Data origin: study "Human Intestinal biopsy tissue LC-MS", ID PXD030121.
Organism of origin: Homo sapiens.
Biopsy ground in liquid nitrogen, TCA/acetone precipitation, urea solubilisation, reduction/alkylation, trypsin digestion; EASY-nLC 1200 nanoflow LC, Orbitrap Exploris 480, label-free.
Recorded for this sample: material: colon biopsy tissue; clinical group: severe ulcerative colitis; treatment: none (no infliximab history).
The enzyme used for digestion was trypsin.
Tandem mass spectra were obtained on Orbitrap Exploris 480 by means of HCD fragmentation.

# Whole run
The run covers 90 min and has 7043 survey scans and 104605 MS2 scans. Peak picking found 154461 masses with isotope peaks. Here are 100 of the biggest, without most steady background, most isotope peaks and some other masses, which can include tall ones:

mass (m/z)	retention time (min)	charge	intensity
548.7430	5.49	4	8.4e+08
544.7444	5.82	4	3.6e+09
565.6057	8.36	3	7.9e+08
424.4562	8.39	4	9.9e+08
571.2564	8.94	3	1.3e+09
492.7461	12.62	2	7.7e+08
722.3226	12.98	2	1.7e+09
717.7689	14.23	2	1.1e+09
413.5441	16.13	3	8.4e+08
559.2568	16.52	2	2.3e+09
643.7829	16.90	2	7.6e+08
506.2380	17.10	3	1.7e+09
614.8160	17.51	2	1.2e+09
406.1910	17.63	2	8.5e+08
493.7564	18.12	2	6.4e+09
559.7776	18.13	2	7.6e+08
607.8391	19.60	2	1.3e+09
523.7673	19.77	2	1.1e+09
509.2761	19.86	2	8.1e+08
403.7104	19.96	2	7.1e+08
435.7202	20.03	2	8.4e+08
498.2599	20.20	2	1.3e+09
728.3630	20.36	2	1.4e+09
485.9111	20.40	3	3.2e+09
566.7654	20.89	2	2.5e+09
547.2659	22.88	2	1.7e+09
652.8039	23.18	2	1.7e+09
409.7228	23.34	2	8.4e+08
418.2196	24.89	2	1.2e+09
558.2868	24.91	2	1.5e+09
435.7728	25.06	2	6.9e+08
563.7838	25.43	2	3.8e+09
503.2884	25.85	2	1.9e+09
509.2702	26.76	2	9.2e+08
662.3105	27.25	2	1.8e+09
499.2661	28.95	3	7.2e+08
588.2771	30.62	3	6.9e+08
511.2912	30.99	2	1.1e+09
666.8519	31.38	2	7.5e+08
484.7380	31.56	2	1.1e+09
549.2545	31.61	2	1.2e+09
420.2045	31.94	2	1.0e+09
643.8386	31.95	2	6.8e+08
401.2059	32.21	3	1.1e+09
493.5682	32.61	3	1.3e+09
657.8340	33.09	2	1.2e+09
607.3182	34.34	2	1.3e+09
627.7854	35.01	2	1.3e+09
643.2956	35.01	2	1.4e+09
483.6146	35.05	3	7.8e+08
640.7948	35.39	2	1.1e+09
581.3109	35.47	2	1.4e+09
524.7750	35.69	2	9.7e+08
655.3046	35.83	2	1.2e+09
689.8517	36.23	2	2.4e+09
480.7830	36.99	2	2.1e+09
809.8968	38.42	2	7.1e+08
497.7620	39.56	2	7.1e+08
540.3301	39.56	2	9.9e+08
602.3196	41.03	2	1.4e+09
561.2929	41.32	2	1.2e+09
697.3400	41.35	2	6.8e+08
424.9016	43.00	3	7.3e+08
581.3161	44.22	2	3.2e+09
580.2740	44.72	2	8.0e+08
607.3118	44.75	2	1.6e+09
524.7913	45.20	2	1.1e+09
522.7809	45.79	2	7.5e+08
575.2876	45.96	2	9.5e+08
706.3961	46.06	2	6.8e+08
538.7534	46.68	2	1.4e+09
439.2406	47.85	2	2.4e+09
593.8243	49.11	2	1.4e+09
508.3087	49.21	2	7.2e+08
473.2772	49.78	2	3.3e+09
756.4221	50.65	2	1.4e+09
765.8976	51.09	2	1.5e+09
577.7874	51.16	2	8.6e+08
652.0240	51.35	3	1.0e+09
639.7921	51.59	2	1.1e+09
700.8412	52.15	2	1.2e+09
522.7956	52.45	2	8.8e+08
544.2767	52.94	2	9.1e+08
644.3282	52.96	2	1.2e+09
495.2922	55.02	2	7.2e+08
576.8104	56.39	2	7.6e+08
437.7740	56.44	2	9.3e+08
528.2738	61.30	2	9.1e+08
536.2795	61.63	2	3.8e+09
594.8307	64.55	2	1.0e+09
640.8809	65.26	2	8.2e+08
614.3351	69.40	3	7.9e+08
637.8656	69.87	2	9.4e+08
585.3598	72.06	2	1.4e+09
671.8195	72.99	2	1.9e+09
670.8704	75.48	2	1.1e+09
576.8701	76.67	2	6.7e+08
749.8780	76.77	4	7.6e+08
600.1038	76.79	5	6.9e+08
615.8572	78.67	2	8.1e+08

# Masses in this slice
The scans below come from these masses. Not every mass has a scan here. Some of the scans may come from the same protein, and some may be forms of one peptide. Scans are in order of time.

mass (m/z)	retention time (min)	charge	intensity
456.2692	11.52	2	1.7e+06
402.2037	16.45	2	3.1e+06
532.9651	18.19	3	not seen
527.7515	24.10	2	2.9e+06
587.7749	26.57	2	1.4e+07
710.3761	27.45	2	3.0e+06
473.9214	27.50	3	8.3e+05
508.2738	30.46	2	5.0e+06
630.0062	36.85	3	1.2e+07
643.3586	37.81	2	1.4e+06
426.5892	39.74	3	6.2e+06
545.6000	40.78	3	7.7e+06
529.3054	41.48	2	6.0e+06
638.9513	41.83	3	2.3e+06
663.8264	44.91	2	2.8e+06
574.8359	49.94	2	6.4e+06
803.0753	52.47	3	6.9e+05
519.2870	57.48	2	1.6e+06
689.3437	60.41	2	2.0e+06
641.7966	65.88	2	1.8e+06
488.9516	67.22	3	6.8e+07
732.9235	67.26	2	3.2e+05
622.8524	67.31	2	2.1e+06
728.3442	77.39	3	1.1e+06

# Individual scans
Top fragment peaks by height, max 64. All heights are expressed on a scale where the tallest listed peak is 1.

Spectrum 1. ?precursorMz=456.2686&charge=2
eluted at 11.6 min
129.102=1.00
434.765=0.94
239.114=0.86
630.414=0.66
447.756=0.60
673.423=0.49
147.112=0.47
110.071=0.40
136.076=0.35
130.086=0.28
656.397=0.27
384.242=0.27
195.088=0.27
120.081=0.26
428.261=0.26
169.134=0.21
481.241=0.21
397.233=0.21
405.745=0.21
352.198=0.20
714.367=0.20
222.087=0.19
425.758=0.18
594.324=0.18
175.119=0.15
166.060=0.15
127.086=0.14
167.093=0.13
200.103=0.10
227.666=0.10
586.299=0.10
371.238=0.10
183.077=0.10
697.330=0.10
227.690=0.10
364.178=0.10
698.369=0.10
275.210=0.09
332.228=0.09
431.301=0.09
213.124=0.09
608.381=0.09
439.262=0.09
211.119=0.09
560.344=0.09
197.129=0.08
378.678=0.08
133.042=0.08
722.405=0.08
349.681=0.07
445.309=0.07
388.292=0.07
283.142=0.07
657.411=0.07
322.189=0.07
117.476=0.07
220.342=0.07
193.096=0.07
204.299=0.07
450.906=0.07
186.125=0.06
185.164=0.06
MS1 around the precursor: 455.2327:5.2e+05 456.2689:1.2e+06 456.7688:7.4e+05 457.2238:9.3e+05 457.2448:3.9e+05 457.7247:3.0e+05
Ion assignments: 147.112 [y1 +K] | 431.301 [y3 +LK[Carbamyl]] | 560.344 [y4 +E] | 673.423 [y5 +L] | 405.745 [y6(2+) +H] | 239.114 [b2 +TH] | 352.198 [b3 +L] | 481.241 [b4 +E] | 594.324 [b5 +L] | 129.102 [y1-18] | 130.086 [y1-17] | 656.397 [y5-17] | 397.233 [y6-17(2+)] | 211.119 [a2] | 447.756 [parent-17(2+)] | 110.071 [immonium H]
Leading candidate: THLELK[Carbamyl]K (high)
Source protein: Allograft inflammatory factor 1 (AIF1, P55008)

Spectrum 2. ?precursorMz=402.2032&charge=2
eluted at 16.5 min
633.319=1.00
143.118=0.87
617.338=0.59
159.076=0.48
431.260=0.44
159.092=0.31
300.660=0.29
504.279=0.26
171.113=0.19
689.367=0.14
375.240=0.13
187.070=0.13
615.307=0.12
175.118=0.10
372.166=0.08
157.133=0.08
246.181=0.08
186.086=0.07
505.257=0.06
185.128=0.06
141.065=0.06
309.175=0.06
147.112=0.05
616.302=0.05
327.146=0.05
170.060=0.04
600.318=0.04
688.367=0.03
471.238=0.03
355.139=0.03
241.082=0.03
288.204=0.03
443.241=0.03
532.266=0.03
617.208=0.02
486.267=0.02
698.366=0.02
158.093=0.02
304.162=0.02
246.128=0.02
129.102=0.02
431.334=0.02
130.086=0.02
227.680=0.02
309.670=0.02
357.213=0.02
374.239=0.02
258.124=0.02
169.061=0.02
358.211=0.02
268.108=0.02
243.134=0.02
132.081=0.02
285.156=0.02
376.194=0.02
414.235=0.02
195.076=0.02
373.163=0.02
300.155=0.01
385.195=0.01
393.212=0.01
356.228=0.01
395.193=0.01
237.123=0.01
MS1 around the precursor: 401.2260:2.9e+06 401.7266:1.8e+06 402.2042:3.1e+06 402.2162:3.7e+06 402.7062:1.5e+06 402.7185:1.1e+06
Ion assignments: 147.112 [y1 +K] | 246.181 [y2 +V] | 374.239 [y3 +Q] | 431.260 [y4 +G] | 617.338 [y5 +W] | 309.175 [y5(2+)] | 688.367 [y6 +A] | 187.070 [b2 +DA] | 129.102 [y1-18] | 130.086 [y1-17] | 356.228 [y3-18] | 357.213 [y3-17] | 414.235 [y4-17] | 600.318 [y5-17] | 300.660 [y5-17(2+)] | 169.061 [b2-18] | 355.139 [b3-18] | 159.076 [a2] | 285.156 [int(GQV)] | 372.166 [int(WGQ)] | 159.092 [immonium W]
Leading candidate: DAWGQVK (very high)
Source protein: Neutrophil cytosol factor 2 (NCF2, P19878)

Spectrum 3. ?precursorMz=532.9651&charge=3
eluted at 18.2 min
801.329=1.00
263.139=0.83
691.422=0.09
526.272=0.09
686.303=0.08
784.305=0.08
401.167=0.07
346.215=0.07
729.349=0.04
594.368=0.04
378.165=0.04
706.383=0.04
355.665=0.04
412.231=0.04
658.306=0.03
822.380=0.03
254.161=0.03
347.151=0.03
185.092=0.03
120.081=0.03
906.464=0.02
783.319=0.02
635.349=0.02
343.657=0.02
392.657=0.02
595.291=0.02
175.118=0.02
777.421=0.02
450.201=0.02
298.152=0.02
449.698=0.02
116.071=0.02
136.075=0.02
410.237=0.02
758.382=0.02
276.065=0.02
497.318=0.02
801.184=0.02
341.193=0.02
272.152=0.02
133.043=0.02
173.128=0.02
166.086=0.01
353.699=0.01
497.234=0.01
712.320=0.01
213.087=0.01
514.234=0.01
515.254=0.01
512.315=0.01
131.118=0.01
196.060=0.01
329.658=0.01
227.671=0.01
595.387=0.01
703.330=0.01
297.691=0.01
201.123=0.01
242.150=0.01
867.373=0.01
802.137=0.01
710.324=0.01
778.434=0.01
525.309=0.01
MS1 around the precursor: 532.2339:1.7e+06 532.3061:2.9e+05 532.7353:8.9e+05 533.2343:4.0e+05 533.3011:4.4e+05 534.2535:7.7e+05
Ion assignments: 497.318 [y4] | 594.368 [y5 +P] | 297.691 [y5(2+)] | 691.422 [y6 +P] | 346.215 [y6(2+)] | 410.237 [b4] | 635.349 [b6 +PQ] | 706.383 [b7 +A] | 777.421 [b8 +A] | 906.464 [b9 +E]
Leading candidate: APLQPQAAEPPPRPK (moderate)
Source protein: Neutrophil cytosol factor 2 (NCF2, P19878), if the peptide is right

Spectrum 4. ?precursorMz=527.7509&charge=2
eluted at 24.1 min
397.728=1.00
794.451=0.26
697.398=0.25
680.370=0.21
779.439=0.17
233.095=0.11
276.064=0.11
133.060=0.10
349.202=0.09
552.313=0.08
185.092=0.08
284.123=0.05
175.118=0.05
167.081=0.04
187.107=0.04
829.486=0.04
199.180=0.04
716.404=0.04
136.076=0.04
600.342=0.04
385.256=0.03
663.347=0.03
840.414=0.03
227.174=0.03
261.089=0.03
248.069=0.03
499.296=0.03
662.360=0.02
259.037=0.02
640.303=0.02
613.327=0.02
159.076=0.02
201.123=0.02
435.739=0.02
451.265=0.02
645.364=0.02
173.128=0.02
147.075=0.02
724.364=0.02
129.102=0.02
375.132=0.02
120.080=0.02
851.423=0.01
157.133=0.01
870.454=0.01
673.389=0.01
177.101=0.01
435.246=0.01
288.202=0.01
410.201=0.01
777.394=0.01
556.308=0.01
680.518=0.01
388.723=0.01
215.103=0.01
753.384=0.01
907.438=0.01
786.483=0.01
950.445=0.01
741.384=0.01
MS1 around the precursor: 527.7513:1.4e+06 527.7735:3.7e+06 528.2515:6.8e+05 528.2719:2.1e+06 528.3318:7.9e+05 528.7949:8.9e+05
Ion assignments: 175.118 [y1 +R] | 288.202 [y2 +I] | 451.265 [y3 +Y] | 552.313 [y4 +T] | 680.370 [y5 +Q] | 779.439 [y6 +V] | 276.064 [b2 +DC[Carbamidomethyl]] | 375.132 [b3 +V] | 662.360 [y5-18] | 663.347 [y5-17] | 248.069 [a2] | 136.076 [immonium Y]
Leading candidate: DC[Carbamidomethyl]VQTYIR (very high)
Source protein: Dedicator of cytokinesis protein 8 (DOCK8, Q8NF50)

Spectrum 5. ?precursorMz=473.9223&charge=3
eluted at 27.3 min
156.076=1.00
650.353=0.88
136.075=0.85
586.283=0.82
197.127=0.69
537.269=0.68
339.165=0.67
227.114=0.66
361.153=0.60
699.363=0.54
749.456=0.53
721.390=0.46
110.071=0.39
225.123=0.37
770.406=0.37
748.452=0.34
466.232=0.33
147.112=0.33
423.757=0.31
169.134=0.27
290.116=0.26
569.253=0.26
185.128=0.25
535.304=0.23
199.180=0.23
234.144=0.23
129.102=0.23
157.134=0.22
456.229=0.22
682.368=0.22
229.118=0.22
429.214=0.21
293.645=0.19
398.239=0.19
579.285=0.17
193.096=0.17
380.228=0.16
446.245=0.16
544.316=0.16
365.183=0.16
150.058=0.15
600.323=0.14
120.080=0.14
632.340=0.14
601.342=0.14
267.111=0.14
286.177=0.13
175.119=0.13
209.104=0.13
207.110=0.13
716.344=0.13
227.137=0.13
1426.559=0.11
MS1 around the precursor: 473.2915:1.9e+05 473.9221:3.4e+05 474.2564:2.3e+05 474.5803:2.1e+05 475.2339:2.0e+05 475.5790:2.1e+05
Ion assignments: 147.112 [y1 +K] | 365.183 [y3 +SM] | 466.232 [y4 +T] | 537.269 [y5 +A] | 650.353 [y6 +L] | 721.390 [y7 +A] | 586.283 [b5] | 293.645 [b5(2+)] | 699.363 [b6 +L] | 770.406 [b7 +A] | 129.102 [y1-18] | 632.340 [y6-18] | 569.253 [b5-17] | 286.177 [int(LAT)]
Leading candidate: KAEEQLALATSMK (very high)
Source protein: Neutrophil cytosol factor 2 (NCF2, P19878)

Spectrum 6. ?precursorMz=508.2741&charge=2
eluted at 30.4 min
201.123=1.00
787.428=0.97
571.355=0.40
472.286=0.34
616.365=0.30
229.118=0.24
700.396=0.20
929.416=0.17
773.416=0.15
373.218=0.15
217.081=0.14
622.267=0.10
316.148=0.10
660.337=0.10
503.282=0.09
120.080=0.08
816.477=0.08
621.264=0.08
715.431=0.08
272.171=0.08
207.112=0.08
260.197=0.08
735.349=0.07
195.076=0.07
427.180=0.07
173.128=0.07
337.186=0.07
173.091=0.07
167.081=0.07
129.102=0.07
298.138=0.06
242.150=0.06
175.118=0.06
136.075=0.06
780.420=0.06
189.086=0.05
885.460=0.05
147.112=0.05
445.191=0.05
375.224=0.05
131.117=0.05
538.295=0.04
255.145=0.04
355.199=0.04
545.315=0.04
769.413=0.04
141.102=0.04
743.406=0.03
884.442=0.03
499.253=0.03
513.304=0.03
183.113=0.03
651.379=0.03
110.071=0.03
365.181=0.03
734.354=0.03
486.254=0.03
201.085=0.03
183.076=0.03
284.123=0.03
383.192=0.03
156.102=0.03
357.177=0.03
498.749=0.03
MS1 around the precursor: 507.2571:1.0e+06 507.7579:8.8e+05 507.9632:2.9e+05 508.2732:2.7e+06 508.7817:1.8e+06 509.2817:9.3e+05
Ion assignments: 175.118 [y1 +R] | 272.171 [y2 +P] | 373.218 [y3 +T] | 472.286 [y4 +V] | 571.355 [y5 +V] | 700.396 [y6 +E] | 787.428 [y7 +S] | 229.118 [b2 +DI] | 316.148 [b3 +S] | 445.191 [b4 +E] | 255.145 [y2-17] | 769.413 [y7-18] | 298.138 [b3-18] | 427.180 [b4-18] | 201.123 [a2] | 189.086 [int(SE-28)] | 217.081 [int(SE)]
Leading candidate: DISEVVTPR (very high)
Source protein: Complement factor B (CFB, P00751)

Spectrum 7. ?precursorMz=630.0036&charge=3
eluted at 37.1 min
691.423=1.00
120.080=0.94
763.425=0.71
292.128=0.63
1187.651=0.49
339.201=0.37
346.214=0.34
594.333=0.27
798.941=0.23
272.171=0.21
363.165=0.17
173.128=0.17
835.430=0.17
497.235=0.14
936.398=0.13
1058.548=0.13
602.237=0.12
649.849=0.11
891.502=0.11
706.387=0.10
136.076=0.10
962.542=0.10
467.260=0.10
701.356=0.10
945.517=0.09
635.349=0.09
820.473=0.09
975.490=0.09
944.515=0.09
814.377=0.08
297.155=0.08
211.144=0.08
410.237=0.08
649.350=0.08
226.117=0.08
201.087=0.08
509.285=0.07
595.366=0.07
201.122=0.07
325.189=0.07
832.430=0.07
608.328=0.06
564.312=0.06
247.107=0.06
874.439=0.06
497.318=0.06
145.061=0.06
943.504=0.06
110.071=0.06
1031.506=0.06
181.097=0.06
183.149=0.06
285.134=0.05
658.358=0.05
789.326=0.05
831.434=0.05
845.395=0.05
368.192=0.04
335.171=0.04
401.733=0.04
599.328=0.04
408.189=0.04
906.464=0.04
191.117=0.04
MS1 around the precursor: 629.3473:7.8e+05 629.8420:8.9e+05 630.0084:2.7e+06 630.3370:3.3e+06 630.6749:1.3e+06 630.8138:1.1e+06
Ion assignments: 497.318 [y4] | 691.423 [y6 +PP] | 346.214 [y6(2+)] | 820.473 [y7 +E] | 891.502 [y8 +A] | 962.542 [y9 +A] | 1187.651 [y11 +PQ] | 594.333 [y11(2+)] | 658.358 [y12(2+) +Q] | 763.425 [y14(2+) +PL] | 798.941 [y15(2+) +A] | 145.061 [b2 +SG] | 292.128 [b3 +F] | 363.165 [b4 +A] | 701.356 [b7 +PLQ] | 401.733 [y7-18(2+)] | 945.517 [y9-17] | 649.350 [y12-18(2+)] | 649.849 [y12-17(2+)] | 706.387 [y13-17(2+)] | 335.171 [a4] | 183.149 [int(PL-28)] | 201.087 [int(AE)] | 211.144 [int(PL)] | 226.117 [int(QP)] | 297.155 [int(PQA)] | 339.201 [int(PLQ)] | 368.192 [int(PQAA)] | 410.237 [int(APLQ)] | 467.260 [int(LQPQ)] | 497.235 [int(PQAAE)] | 564.312 [int(PLQPQ)] | 635.349 [int(PLQPQA)] | 120.080 [immonium F]
Leading candidate: SGFAPLQPQAAEPPPRPK (very high)
Source protein: Neutrophil cytosol factor 2 (NCF2, P19878)

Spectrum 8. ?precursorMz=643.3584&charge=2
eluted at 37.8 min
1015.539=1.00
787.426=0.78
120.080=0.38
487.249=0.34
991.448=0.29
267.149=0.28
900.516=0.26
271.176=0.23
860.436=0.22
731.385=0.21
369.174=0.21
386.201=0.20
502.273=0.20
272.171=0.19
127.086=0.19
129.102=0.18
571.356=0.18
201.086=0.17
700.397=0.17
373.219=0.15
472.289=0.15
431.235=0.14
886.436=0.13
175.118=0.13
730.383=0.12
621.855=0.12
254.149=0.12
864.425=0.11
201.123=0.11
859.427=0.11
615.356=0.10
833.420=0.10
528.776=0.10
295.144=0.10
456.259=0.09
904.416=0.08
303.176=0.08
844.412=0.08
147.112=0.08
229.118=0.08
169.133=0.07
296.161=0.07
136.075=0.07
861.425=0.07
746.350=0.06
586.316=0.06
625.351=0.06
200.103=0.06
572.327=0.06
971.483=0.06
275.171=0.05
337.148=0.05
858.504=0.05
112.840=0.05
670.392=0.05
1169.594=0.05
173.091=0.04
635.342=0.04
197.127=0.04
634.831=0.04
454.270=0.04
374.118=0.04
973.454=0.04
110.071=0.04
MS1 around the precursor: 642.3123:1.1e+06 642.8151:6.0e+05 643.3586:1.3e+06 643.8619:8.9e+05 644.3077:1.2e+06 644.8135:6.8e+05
Compared with scan 6, the neutral mass is about 270.17 Da heavier. Shared peaks include that scan's y1, y2, y3, y4, y5, y6 and y7. Moved by the same mass: that scan's b3 to 586.316 (b5 here).
Ion assignments: 175.118 [y1 +R] | 272.171 [y2 +P] | 373.219 [y3 +T] | 472.289 [y4 +V] | 571.356 [y5 +V] | 700.397 [y6 +E] | 787.426 [y7 +S] | 900.516 [y8 +I] | 1015.539 [y9 +D] | 271.176 [b2 +VK[Carbamyl]] | 386.201 [b3 +D] | 586.316 [b5 +IS] | 454.270 [y4-18] | 1169.594 [y10-17] | 254.149 [b2-17] | 369.174 [b3-17] | 201.123 [int(IS)] | 229.118 [int(DI)] | 487.249 [int(K[Carbamyl]DIS)]
Leading candidate: VK[Carbamyl]DISEVVTPR (low); [Carbamyl]-VKDISEVVTPR (low)
Too few site-determining ions to place the modification firmly.
Source protein: Complement factor B (CFB, P00751)

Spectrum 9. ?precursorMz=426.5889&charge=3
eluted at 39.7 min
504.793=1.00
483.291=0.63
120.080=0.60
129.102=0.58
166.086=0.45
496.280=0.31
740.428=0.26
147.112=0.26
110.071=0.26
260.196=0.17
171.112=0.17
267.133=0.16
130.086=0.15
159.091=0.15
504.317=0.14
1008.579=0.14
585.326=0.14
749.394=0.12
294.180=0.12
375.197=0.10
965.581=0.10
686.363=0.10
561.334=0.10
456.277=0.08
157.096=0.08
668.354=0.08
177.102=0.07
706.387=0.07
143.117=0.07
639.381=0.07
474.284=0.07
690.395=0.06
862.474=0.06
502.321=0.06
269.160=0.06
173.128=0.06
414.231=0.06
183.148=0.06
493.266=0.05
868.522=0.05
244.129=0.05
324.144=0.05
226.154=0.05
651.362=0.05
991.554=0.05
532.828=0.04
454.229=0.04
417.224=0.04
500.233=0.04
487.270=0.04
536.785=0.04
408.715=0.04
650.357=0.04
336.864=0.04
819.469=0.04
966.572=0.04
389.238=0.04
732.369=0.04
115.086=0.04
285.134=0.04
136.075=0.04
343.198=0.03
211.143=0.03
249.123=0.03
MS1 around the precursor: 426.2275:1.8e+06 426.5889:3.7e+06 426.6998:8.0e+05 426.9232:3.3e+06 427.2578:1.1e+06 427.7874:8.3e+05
Ion assignments: none
Leading candidate: unknown

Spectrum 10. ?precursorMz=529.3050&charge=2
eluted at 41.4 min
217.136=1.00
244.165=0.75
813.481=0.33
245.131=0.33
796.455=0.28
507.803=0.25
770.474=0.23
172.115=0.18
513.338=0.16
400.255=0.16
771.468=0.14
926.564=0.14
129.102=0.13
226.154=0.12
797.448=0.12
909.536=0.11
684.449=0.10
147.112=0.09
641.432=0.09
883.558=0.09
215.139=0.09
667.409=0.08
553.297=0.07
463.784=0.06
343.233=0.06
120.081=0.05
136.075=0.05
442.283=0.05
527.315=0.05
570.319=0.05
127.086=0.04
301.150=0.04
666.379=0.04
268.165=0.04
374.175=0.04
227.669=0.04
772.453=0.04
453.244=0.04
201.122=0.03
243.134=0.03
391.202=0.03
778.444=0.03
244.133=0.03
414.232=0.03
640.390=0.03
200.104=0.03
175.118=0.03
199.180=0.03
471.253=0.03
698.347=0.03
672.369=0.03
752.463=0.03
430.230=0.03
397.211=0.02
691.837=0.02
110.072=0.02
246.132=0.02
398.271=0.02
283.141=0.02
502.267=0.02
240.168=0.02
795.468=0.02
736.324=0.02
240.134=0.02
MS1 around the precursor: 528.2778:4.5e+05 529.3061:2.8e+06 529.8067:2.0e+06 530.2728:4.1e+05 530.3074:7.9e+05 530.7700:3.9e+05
Ion assignments: 147.112 [y1 +K] | 244.165 [y2 +P] | 343.233 [y3 +V] | 400.255 [y4 +G] | 513.338 [y5 +L] | 813.481 [y7 +EK[Carbamyl]] | 926.564 [y8 +L] | 463.784 [y8(2+)] | 245.131 [b2 +ML] | 374.175 [b3 +E] | 129.102 [y1-18] | 226.154 [y2-18] | 667.409 [y6-17] | 795.468 [y7-18] | 796.455 [y7-17] | 909.536 [y8-17] | 698.347 [b6-17] | 217.136 [a2] | 215.139 [int(LE-28)] | 243.134 [int(LE)] | 283.141 [int(EK[Carbamyl]-18)] | 301.150 [int(EK[Carbamyl])] | 414.232 [int(LEK[Carbamyl])] | 471.253 [int(EK[Carbamyl]LG)] | 527.315 [int(LEK[Carbamyl]L)]
Leading candidate: MLEK[Carbamyl]LGVPK (high)
Source protein: Allograft inflammatory factor 1 (AIF1, P55008)

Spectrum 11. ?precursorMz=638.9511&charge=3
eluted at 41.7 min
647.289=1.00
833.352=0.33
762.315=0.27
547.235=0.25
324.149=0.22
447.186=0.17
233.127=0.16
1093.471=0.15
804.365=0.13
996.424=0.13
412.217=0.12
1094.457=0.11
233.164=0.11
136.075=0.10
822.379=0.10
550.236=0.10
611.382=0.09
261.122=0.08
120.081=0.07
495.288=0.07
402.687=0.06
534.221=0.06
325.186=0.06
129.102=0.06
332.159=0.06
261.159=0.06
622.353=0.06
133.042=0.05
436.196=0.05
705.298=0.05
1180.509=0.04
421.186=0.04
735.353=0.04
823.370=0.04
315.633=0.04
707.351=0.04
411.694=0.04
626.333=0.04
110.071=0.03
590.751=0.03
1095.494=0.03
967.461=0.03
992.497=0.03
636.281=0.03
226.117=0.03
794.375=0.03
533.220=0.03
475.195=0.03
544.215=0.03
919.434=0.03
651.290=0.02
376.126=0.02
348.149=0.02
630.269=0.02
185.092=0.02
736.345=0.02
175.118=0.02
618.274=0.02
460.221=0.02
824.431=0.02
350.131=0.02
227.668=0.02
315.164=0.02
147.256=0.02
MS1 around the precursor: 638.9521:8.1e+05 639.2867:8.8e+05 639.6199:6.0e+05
Ion assignments: 175.118 [y1 +R] | 436.196 [y3 +TC[Carbamidomethyl]] | 550.236 [y4 +N] | 647.289 [y5 +P] | 324.149 [y5(2+)] | 762.315 [y6 +D] | 833.352 [y7 +A] | 996.424 [y8 +Y] | 1093.471 [y9 +P] | 547.235 [y9(2+)] | 1180.509 [y10 +S] | 590.751 [y10(2+)] | 261.159 [b2 +FL] | 421.186 [b3 +C[Carbamidomethyl]] | 636.281 [b6 +TGG] | 735.353 [b7 +V] | 822.379 [b8 +S] | 919.434 [b9 +P] | 533.220 [y4-17] | 630.269 [y5-17] | 315.633 [y5-17(2+)] | 618.274 [b6-18] | 804.365 [b8-18] | 233.164 [a2] | 707.351 [a7] | 185.092 [int(SP)] | 233.127 [int(PY-28)] | 261.122 [int(PY)] | 315.164 [int(TGGV)] | 332.159 [int(PYA)] | 350.131 [int(YAD)] | 376.126 [int(NTC[Carbamidomethyl])] | 447.186 [int(PYAD)] | 120.081 [immonium F] | 133.042 [immonium C(cam)] | 136.075 [immonium Y]
Leading candidate: FLC[Carbamidomethyl]TGGVSPYADPNTC[Carbamidomethyl]R (very high)
Source protein: Complement factor B (CFB, P00751)

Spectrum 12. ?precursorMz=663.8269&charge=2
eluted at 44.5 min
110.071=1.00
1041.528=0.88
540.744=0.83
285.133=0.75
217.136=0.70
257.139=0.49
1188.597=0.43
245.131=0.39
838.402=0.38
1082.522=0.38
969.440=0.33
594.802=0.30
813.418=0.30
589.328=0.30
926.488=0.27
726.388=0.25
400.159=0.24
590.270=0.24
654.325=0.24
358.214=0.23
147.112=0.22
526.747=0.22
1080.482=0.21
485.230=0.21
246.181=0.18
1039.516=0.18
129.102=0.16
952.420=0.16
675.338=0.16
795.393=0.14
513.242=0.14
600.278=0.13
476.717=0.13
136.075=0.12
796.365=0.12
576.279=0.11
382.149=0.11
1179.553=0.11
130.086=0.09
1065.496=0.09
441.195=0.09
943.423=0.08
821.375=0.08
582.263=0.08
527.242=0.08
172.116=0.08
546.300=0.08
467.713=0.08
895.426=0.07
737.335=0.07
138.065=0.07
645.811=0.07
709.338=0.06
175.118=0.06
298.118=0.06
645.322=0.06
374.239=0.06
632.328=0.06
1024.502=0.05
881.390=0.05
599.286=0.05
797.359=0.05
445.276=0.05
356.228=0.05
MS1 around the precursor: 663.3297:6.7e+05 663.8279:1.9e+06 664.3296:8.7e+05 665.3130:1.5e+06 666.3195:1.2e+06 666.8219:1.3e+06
Ion assignments: 175.118 [y1 +R] | 546.300 [y4 +EK[Carbamyl]A] | 675.338 [y5 +E] | 838.402 [y6 +Y] | 969.440 [y7 +M] | 1082.522 [y8 +L] | 245.131 [b2 +MI] | 358.214 [b3 +L] | 821.375 [y6-17] | 952.420 [y7-17] | 1065.496 [y8-17] | 217.136 [a2] | 136.075 [immonium Y]
Leading candidate: MILMYEEK[Carbamyl]AR (high)
Source protein: Allograft inflammatory factor 1 (AIF1, P55008)

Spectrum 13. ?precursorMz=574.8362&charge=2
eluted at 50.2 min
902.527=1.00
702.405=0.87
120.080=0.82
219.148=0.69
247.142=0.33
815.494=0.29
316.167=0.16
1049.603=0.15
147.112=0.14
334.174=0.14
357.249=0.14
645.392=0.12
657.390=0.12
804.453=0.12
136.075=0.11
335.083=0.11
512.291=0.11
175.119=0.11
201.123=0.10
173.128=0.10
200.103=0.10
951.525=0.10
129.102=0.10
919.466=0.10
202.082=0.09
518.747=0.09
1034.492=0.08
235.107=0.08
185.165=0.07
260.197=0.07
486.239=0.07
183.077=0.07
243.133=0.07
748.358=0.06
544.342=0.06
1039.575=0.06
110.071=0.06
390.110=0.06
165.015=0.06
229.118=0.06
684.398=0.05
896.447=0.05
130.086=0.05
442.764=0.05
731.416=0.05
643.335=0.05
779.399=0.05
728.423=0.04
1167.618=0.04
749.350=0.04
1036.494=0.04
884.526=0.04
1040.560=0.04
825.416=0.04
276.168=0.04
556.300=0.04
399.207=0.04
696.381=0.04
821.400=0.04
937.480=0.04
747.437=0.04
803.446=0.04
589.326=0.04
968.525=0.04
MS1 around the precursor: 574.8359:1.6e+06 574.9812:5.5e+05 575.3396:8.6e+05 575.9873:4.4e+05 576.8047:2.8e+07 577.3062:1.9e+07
Ion assignments: 147.112 [y1 +K] | 260.197 [y2 +I] | 544.342 [y5 +GQV] | 645.392 [y6 +T] | 702.405 [y7 +G] | 815.494 [y8 +L] | 902.527 [y9 +S] | 1049.603 [y10 +F] | 247.142 [b2 +VF] | 334.174 [b3 +S] | 129.102 [y1-18] | 130.086 [y1-17] | 684.398 [y7-18] | 884.526 [y9-18] | 442.764 [y9-18(2+)] | 316.167 [b3-18] | 219.148 [a2] | 173.128 [int(SL-28)] | 201.123 [int(SL)] | 235.107 [int(FS)] | 120.080 [immonium F]
Leading candidate: VFSLGTGQVIK (very high)
Source protein: Peptidyl-prolyl cis-trans isomerase FKBP2 (FKBP2, P26885)

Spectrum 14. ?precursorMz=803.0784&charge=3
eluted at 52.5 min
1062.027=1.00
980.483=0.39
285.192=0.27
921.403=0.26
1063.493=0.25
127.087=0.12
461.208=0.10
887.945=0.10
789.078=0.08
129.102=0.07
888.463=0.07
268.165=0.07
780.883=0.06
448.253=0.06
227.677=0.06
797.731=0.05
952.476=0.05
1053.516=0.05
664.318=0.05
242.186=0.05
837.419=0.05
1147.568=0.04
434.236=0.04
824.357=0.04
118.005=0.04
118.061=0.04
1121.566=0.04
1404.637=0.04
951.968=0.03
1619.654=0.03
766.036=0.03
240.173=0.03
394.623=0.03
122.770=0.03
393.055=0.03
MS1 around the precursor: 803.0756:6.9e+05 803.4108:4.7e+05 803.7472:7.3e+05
Ion assignments: 434.236 [y4] | 664.318 [y6 +TE] | 824.357 [y7 +C[Carbamidomethyl]] | 921.403 [y8 +P] | 461.208 [y8(2+)] | 1404.637 [y12] | 780.883 [y13(2+) +R] | 837.419 [y14(2+) +I] | 887.945 [y15(2+) +T] | 951.968 [y16(2+) +Q] | 980.483 [y17(2+) +G] | 1062.027 [y18(2+) +Y] | 1147.568 [y19(2+) +K[Carbamyl]] | 285.192 [b2 +LK[Carbamyl]] | 448.253 [b3 +Y] | 1053.516 [y18-17(2+)] | 268.165 [b2-17] | 952.476 [y16(2+) iso1]
Leading candidate: LK[Carbamyl]YGQTIRPIC[Carbamidomethyl]LPC[Carbamidomethyl]TEGTTR (high)
Source protein: Complement factor B (CFB, P00751)

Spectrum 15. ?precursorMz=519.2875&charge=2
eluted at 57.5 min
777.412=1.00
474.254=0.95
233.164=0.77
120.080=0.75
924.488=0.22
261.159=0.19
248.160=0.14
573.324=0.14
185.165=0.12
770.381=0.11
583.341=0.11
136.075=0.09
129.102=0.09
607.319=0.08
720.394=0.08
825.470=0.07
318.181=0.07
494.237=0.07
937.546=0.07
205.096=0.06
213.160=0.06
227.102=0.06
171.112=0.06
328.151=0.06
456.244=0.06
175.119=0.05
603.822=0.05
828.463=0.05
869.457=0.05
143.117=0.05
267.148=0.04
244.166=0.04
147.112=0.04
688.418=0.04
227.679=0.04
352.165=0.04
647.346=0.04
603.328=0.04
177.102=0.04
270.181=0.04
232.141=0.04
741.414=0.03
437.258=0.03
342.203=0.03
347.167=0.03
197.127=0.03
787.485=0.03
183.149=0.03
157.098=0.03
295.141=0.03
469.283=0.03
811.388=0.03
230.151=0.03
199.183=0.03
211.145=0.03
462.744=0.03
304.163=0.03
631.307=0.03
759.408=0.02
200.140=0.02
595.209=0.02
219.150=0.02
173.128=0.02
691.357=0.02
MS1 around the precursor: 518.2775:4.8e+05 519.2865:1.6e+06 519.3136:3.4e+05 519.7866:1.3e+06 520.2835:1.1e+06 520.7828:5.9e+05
Ion assignments: 147.112 [y1 +K] | 248.160 [y2 +T] | 474.254 [y4 +PE] | 573.324 [y5 +V] | 720.394 [y6 +F] | 777.412 [y7 +G] | 924.488 [y8 +F] | 462.744 [y8(2+)] | 261.159 [b2 +LF] | 318.181 [b3 +G] | 129.102 [y1-18] | 230.151 [y2-18] | 456.244 [y4-18] | 759.408 [y7-18] | 233.164 [a2] | 177.102 [int(FG-28)] | 197.127 [int(VP)] | 205.096 [int(FG)] | 227.102 [int(PE)] | 304.163 [int(GFV)] | 328.151 [int(PET)] | 352.165 [int(FGF)] | 120.080 [immonium F]
Leading candidate: LFGFVPETK (very high)
Source protein: Neutrophil cytosol factor 2 (NCF2, P19878)

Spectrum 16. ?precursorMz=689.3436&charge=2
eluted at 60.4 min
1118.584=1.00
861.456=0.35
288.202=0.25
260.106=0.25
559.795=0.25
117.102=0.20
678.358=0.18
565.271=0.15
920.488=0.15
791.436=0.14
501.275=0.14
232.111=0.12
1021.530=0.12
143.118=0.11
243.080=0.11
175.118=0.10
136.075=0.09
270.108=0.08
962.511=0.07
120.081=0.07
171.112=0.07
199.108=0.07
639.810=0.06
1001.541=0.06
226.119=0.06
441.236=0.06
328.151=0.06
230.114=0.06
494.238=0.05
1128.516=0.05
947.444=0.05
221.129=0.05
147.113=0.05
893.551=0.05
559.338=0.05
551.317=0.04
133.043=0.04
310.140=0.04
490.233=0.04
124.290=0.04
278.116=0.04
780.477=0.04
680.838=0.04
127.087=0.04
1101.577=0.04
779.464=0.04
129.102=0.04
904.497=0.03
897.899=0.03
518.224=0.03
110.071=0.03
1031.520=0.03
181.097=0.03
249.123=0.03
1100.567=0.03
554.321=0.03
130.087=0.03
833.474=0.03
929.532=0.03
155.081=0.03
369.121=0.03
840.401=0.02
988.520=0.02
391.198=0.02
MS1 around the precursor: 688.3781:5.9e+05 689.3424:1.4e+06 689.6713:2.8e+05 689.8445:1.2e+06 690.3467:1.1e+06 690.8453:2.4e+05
Ion assignments: 175.118 [y1 +R] | 494.238 [y4 +FGD] | 565.271 [y5 +A] | 678.358 [y6 +I] | 791.436 [y7 +I] | 920.488 [y8 +E] | 1021.530 [y9 +T] | 1118.584 [y10 +P] | 559.795 [y10(2+)] | 639.810 [y11(2+) +C[Carbamidomethyl]] | 260.106 [b2 +VC[Carbamidomethyl]] | 1031.520 [b9] | 1100.567 [y10-18] | 232.111 [a2] | 680.838 [parent-17(2+)] | 171.112 [int(PT-28)] | 181.097 [int(PT-18)] | 199.108 [int(PT)] | 310.140 [int(PTE-18)] | 328.151 [int(PTE)] | 441.236 [int(PTEI)] | 554.321 [int(PTEII)] | 120.081 [immonium F] | 133.043 [immonium C(cam)] | 1101.577 [y10-18 iso1]
Leading candidate: VC[Carbamidomethyl]PTEIIAFGDR (very high)
Source protein: Peroxiredoxin-4 (PRDX4, Q13162)

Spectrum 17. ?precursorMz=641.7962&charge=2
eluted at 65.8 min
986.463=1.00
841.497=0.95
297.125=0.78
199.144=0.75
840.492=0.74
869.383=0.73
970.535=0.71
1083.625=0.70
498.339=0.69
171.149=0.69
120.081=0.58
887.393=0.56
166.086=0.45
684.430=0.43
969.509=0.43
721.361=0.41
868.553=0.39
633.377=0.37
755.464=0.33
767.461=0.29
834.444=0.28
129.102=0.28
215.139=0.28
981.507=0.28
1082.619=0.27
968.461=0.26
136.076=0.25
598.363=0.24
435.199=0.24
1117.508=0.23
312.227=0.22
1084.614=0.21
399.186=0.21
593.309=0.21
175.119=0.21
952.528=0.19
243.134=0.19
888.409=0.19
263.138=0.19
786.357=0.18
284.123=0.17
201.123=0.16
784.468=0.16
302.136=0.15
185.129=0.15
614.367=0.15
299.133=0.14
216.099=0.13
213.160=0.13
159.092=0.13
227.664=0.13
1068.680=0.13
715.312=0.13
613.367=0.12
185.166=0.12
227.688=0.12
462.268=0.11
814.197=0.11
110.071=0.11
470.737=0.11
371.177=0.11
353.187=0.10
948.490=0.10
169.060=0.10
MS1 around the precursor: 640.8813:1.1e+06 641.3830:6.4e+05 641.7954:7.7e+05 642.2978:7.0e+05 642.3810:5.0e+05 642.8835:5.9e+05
Ion assignments: 166.086 [y1 +F] | 297.125 [y2 +M] | 715.312 [b6] | 887.393 [b8 +AT] | 986.463 [b9 +V] | 1117.508 [b10 +M] | 869.383 [b8-18] | 435.199 [b8-18(2+)] | 968.461 [b9-18] | 120.081 [immonium F] | 159.092 [immonium W]
Leading candidate: KGNDNWATVMF (very high)
Source protein: Neutrophil cytosol factor 2 (NCF2, P19878)

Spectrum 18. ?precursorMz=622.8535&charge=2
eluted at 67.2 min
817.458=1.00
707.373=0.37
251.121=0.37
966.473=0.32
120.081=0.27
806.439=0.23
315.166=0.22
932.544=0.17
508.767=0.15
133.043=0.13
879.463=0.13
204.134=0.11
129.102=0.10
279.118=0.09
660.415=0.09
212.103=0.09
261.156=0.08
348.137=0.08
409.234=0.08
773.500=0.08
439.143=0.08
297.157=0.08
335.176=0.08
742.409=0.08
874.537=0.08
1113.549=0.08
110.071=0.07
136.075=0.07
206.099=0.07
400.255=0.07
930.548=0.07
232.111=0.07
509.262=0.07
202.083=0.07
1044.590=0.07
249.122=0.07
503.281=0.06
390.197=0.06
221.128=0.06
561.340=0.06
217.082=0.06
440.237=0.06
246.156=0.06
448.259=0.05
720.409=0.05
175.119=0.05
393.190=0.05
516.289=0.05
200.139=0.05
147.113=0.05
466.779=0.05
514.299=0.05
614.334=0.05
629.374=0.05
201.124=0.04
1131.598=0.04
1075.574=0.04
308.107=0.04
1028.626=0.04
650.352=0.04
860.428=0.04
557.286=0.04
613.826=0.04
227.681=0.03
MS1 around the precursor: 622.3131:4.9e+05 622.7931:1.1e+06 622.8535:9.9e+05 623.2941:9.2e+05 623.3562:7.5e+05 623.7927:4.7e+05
Ion assignments: 175.119 [y1 +R] | 393.190 [y3 +SM] | 720.409 [y6 +TLI] | 817.458 [y7 +P] | 409.234 [y7(2+)] | 930.548 [y8 +L] | 1044.590 [y9 +N] | 201.124 [b2 +LS] | 315.166 [b3 +N] | 297.157 [b3-18] | 614.334 [parent-17(2+)]
Leading candidate: LSNLPTLISMR (very high)
Source protein: Dedicator of cytokinesis protein 8 (DOCK8, Q8NF50)

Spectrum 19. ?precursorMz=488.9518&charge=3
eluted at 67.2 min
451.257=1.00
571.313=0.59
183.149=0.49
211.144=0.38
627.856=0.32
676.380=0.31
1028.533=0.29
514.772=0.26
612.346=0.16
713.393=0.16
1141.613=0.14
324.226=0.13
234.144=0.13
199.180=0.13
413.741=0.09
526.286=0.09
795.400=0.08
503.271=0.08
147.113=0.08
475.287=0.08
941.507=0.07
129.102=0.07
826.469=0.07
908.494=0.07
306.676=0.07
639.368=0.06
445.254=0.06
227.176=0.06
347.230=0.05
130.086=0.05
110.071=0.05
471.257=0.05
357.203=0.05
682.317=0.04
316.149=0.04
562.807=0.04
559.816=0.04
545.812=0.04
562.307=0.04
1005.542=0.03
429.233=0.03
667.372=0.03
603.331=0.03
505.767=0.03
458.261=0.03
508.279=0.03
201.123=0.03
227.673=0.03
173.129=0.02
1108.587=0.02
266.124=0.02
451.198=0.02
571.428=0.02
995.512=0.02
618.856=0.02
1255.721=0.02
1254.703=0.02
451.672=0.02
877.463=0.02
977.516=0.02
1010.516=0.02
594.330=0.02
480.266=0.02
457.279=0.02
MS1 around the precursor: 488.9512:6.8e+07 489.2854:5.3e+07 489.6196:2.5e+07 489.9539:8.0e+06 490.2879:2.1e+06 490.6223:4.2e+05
Ion assignments: 147.113 [y1 +K] | 234.144 [y2 +S] | 347.230 [y3 +I] | 475.287 [y4 +Q] | 612.346 [y5 +H] | 306.676 [y5(2+)] | 713.393 [y6 +T] | 357.203 [y6(2+)] | 826.469 [y7 +L] | 413.741 [y7(2+)] | 941.507 [y8 +D] | 471.257 [y8(2+)] | 1028.533 [y9 +S] | 514.772 [y9(2+)] | 1141.613 [y10 +L] | 571.313 [y10(2+)] | 1254.703 [y11 +L] | 627.856 [y11(2+)] | 676.380 [y12(2+) +P] | 451.257 [y12(3+)] | 211.144 [b2 +IP] | 324.226 [b3 +L] | 639.368 [b6 +LSD] | 559.816 [b10(2+)] | 129.102 [y1-18] | 130.086 [y1-17] | 457.279 [y4-18] | 458.261 [y4-17] | 594.330 [y5-18] | 1010.516 [y9-18] | 505.767 [y9-18(2+)] | 562.307 [y10-18(2+)] | 562.807 [y10-17(2+)] | 618.856 [y11-18(2+)] | 667.372 [y12-18(2+)] | 183.149 [a2] | 173.129 [int(LS-28)] | 199.180 [int(LL-28)] | 201.123 [int(LS)] | 227.176 [int(LL)] | 266.124 [int(HQ)] | 316.149 [int(LSD)] | 429.233 [int(LLSD)] | 526.286 [int(PLLSD)] | 110.071 [immonium H]
Leading candidate: IPLLSDLTHQISK (very high)
Source protein: Peroxiredoxin-4 (PRDX4, Q13162)

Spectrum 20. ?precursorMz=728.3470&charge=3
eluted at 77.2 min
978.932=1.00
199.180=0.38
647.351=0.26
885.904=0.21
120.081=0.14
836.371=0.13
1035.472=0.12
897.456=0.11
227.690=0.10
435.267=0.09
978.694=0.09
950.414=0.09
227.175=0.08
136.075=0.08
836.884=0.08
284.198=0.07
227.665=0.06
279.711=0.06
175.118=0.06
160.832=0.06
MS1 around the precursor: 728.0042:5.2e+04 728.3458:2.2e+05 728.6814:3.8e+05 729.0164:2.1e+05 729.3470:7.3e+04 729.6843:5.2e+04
Ion assignments: 175.118 [y1 +R] | 435.267 [y3 +FL] | 647.351 [y5 +PD] | 897.456 [y7 +SY] | 836.371 [y15(2+)] | 885.904 [y16(2+) +V] | 950.414 [y17(2+) +E] | 978.932 [y18(2+) +G] | 1035.472 [y19(2+) +I] | 227.175 [b2 +LI] | 284.198 [b3 +G] | 199.180 [a2] | 120.081 [immonium F] | 136.075 [immonium Y]
Leading candidate: LIGEVSSGSGETFSYPDFLR and a sodium ion in place of a proton (+21.982 Da), position not fixed by the fragments (low)
Source protein: Allograft inflammatory factor 1 (AIF1, P55008), if the peptide is right

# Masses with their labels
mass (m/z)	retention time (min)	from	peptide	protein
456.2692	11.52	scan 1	THLELK[Carbamyl]K	AIF1
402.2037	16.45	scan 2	DAWGQVK	NCF2
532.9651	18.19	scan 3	APLQPQAAEPPPRPK (uncertain)	NCF2, if the peptide is right
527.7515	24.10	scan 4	DC[Carbamidomethyl]VQTYIR	DOCK8
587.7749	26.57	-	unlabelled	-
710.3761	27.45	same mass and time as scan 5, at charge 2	KAEEQLALATSMK	NCF2
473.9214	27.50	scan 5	KAEEQLALATSMK	NCF2
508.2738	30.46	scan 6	DISEVVTPR	CFB
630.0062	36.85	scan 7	SGFAPLQPQAAEPPPRPK	NCF2
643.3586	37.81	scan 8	VK[Carbamyl]DISEVVTPR (site uncertain)	CFB
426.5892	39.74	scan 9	unlabelled	-
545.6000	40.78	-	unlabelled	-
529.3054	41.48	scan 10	MLEK[Carbamyl]LGVPK	AIF1
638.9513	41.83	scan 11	FLC[Carbamidomethyl]TGGVSPYADPNTC[Carbamidomethyl]R	CFB
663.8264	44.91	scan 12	MILMYEEK[Carbamyl]AR	AIF1
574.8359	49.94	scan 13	VFSLGTGQVIK	FKBP2
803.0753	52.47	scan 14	LK[Carbamyl]YGQTIRPIC[Carbamidomethyl]LPC[Carbamidomethyl]TEGTTR	CFB
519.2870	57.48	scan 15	LFGFVPETK	NCF2
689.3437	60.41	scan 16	VC[Carbamidomethyl]PTEIIAFGDR	PRDX4
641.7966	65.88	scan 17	KGNDNWATVMF	NCF2
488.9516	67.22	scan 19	IPLLSDLTHQISK	PRDX4
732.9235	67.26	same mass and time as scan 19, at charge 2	IPLLSDLTHQISK	PRDX4
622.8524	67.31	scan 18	LSNLPTLISMR	DOCK8
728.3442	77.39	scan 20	LIGEVSSGSGETFSYPDFLR and a sodium ion in place of a proton (+21.982 Da), position not fixed by the fragments (only a guess)	AIF1, if the peptide is right

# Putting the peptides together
- Scans 1, 10 and 12: 3 peptides of Allograft inflammatory factor 1 (AIF1, P55008). These scans cover residues 73-88 and 120-129 of its 147 residues. Scan 20 may belong here too.
- Scans 2, 5, 7, 15 and 17: 5 peptides of Neutrophil cytosol factor 2 (NCF2, P19878). These scans cover residues 139-151, 215-232, 248-256, 272-282 and 412-418 of its 526 residues. Scan 3 may belong here too.
- Scans 4 and 18: 2 peptides of Dedicator of cytokinesis protein 8 (DOCK8, Q8NF50). These scans cover residues 120-127 and 1083-1093 of its 2099 residues.
- Scans 6, 8, 11 and 14: 4 peptides of Complement factor B (CFB, P00751). These scans cover residues 586-605 and 669-696 of its 764 residues.
- Scans 16 and 19: 2 peptides of Peroxiredoxin-4 (PRDX4, Q13162). These scans cover residues 123-134 and 174-186 of its 271 residues.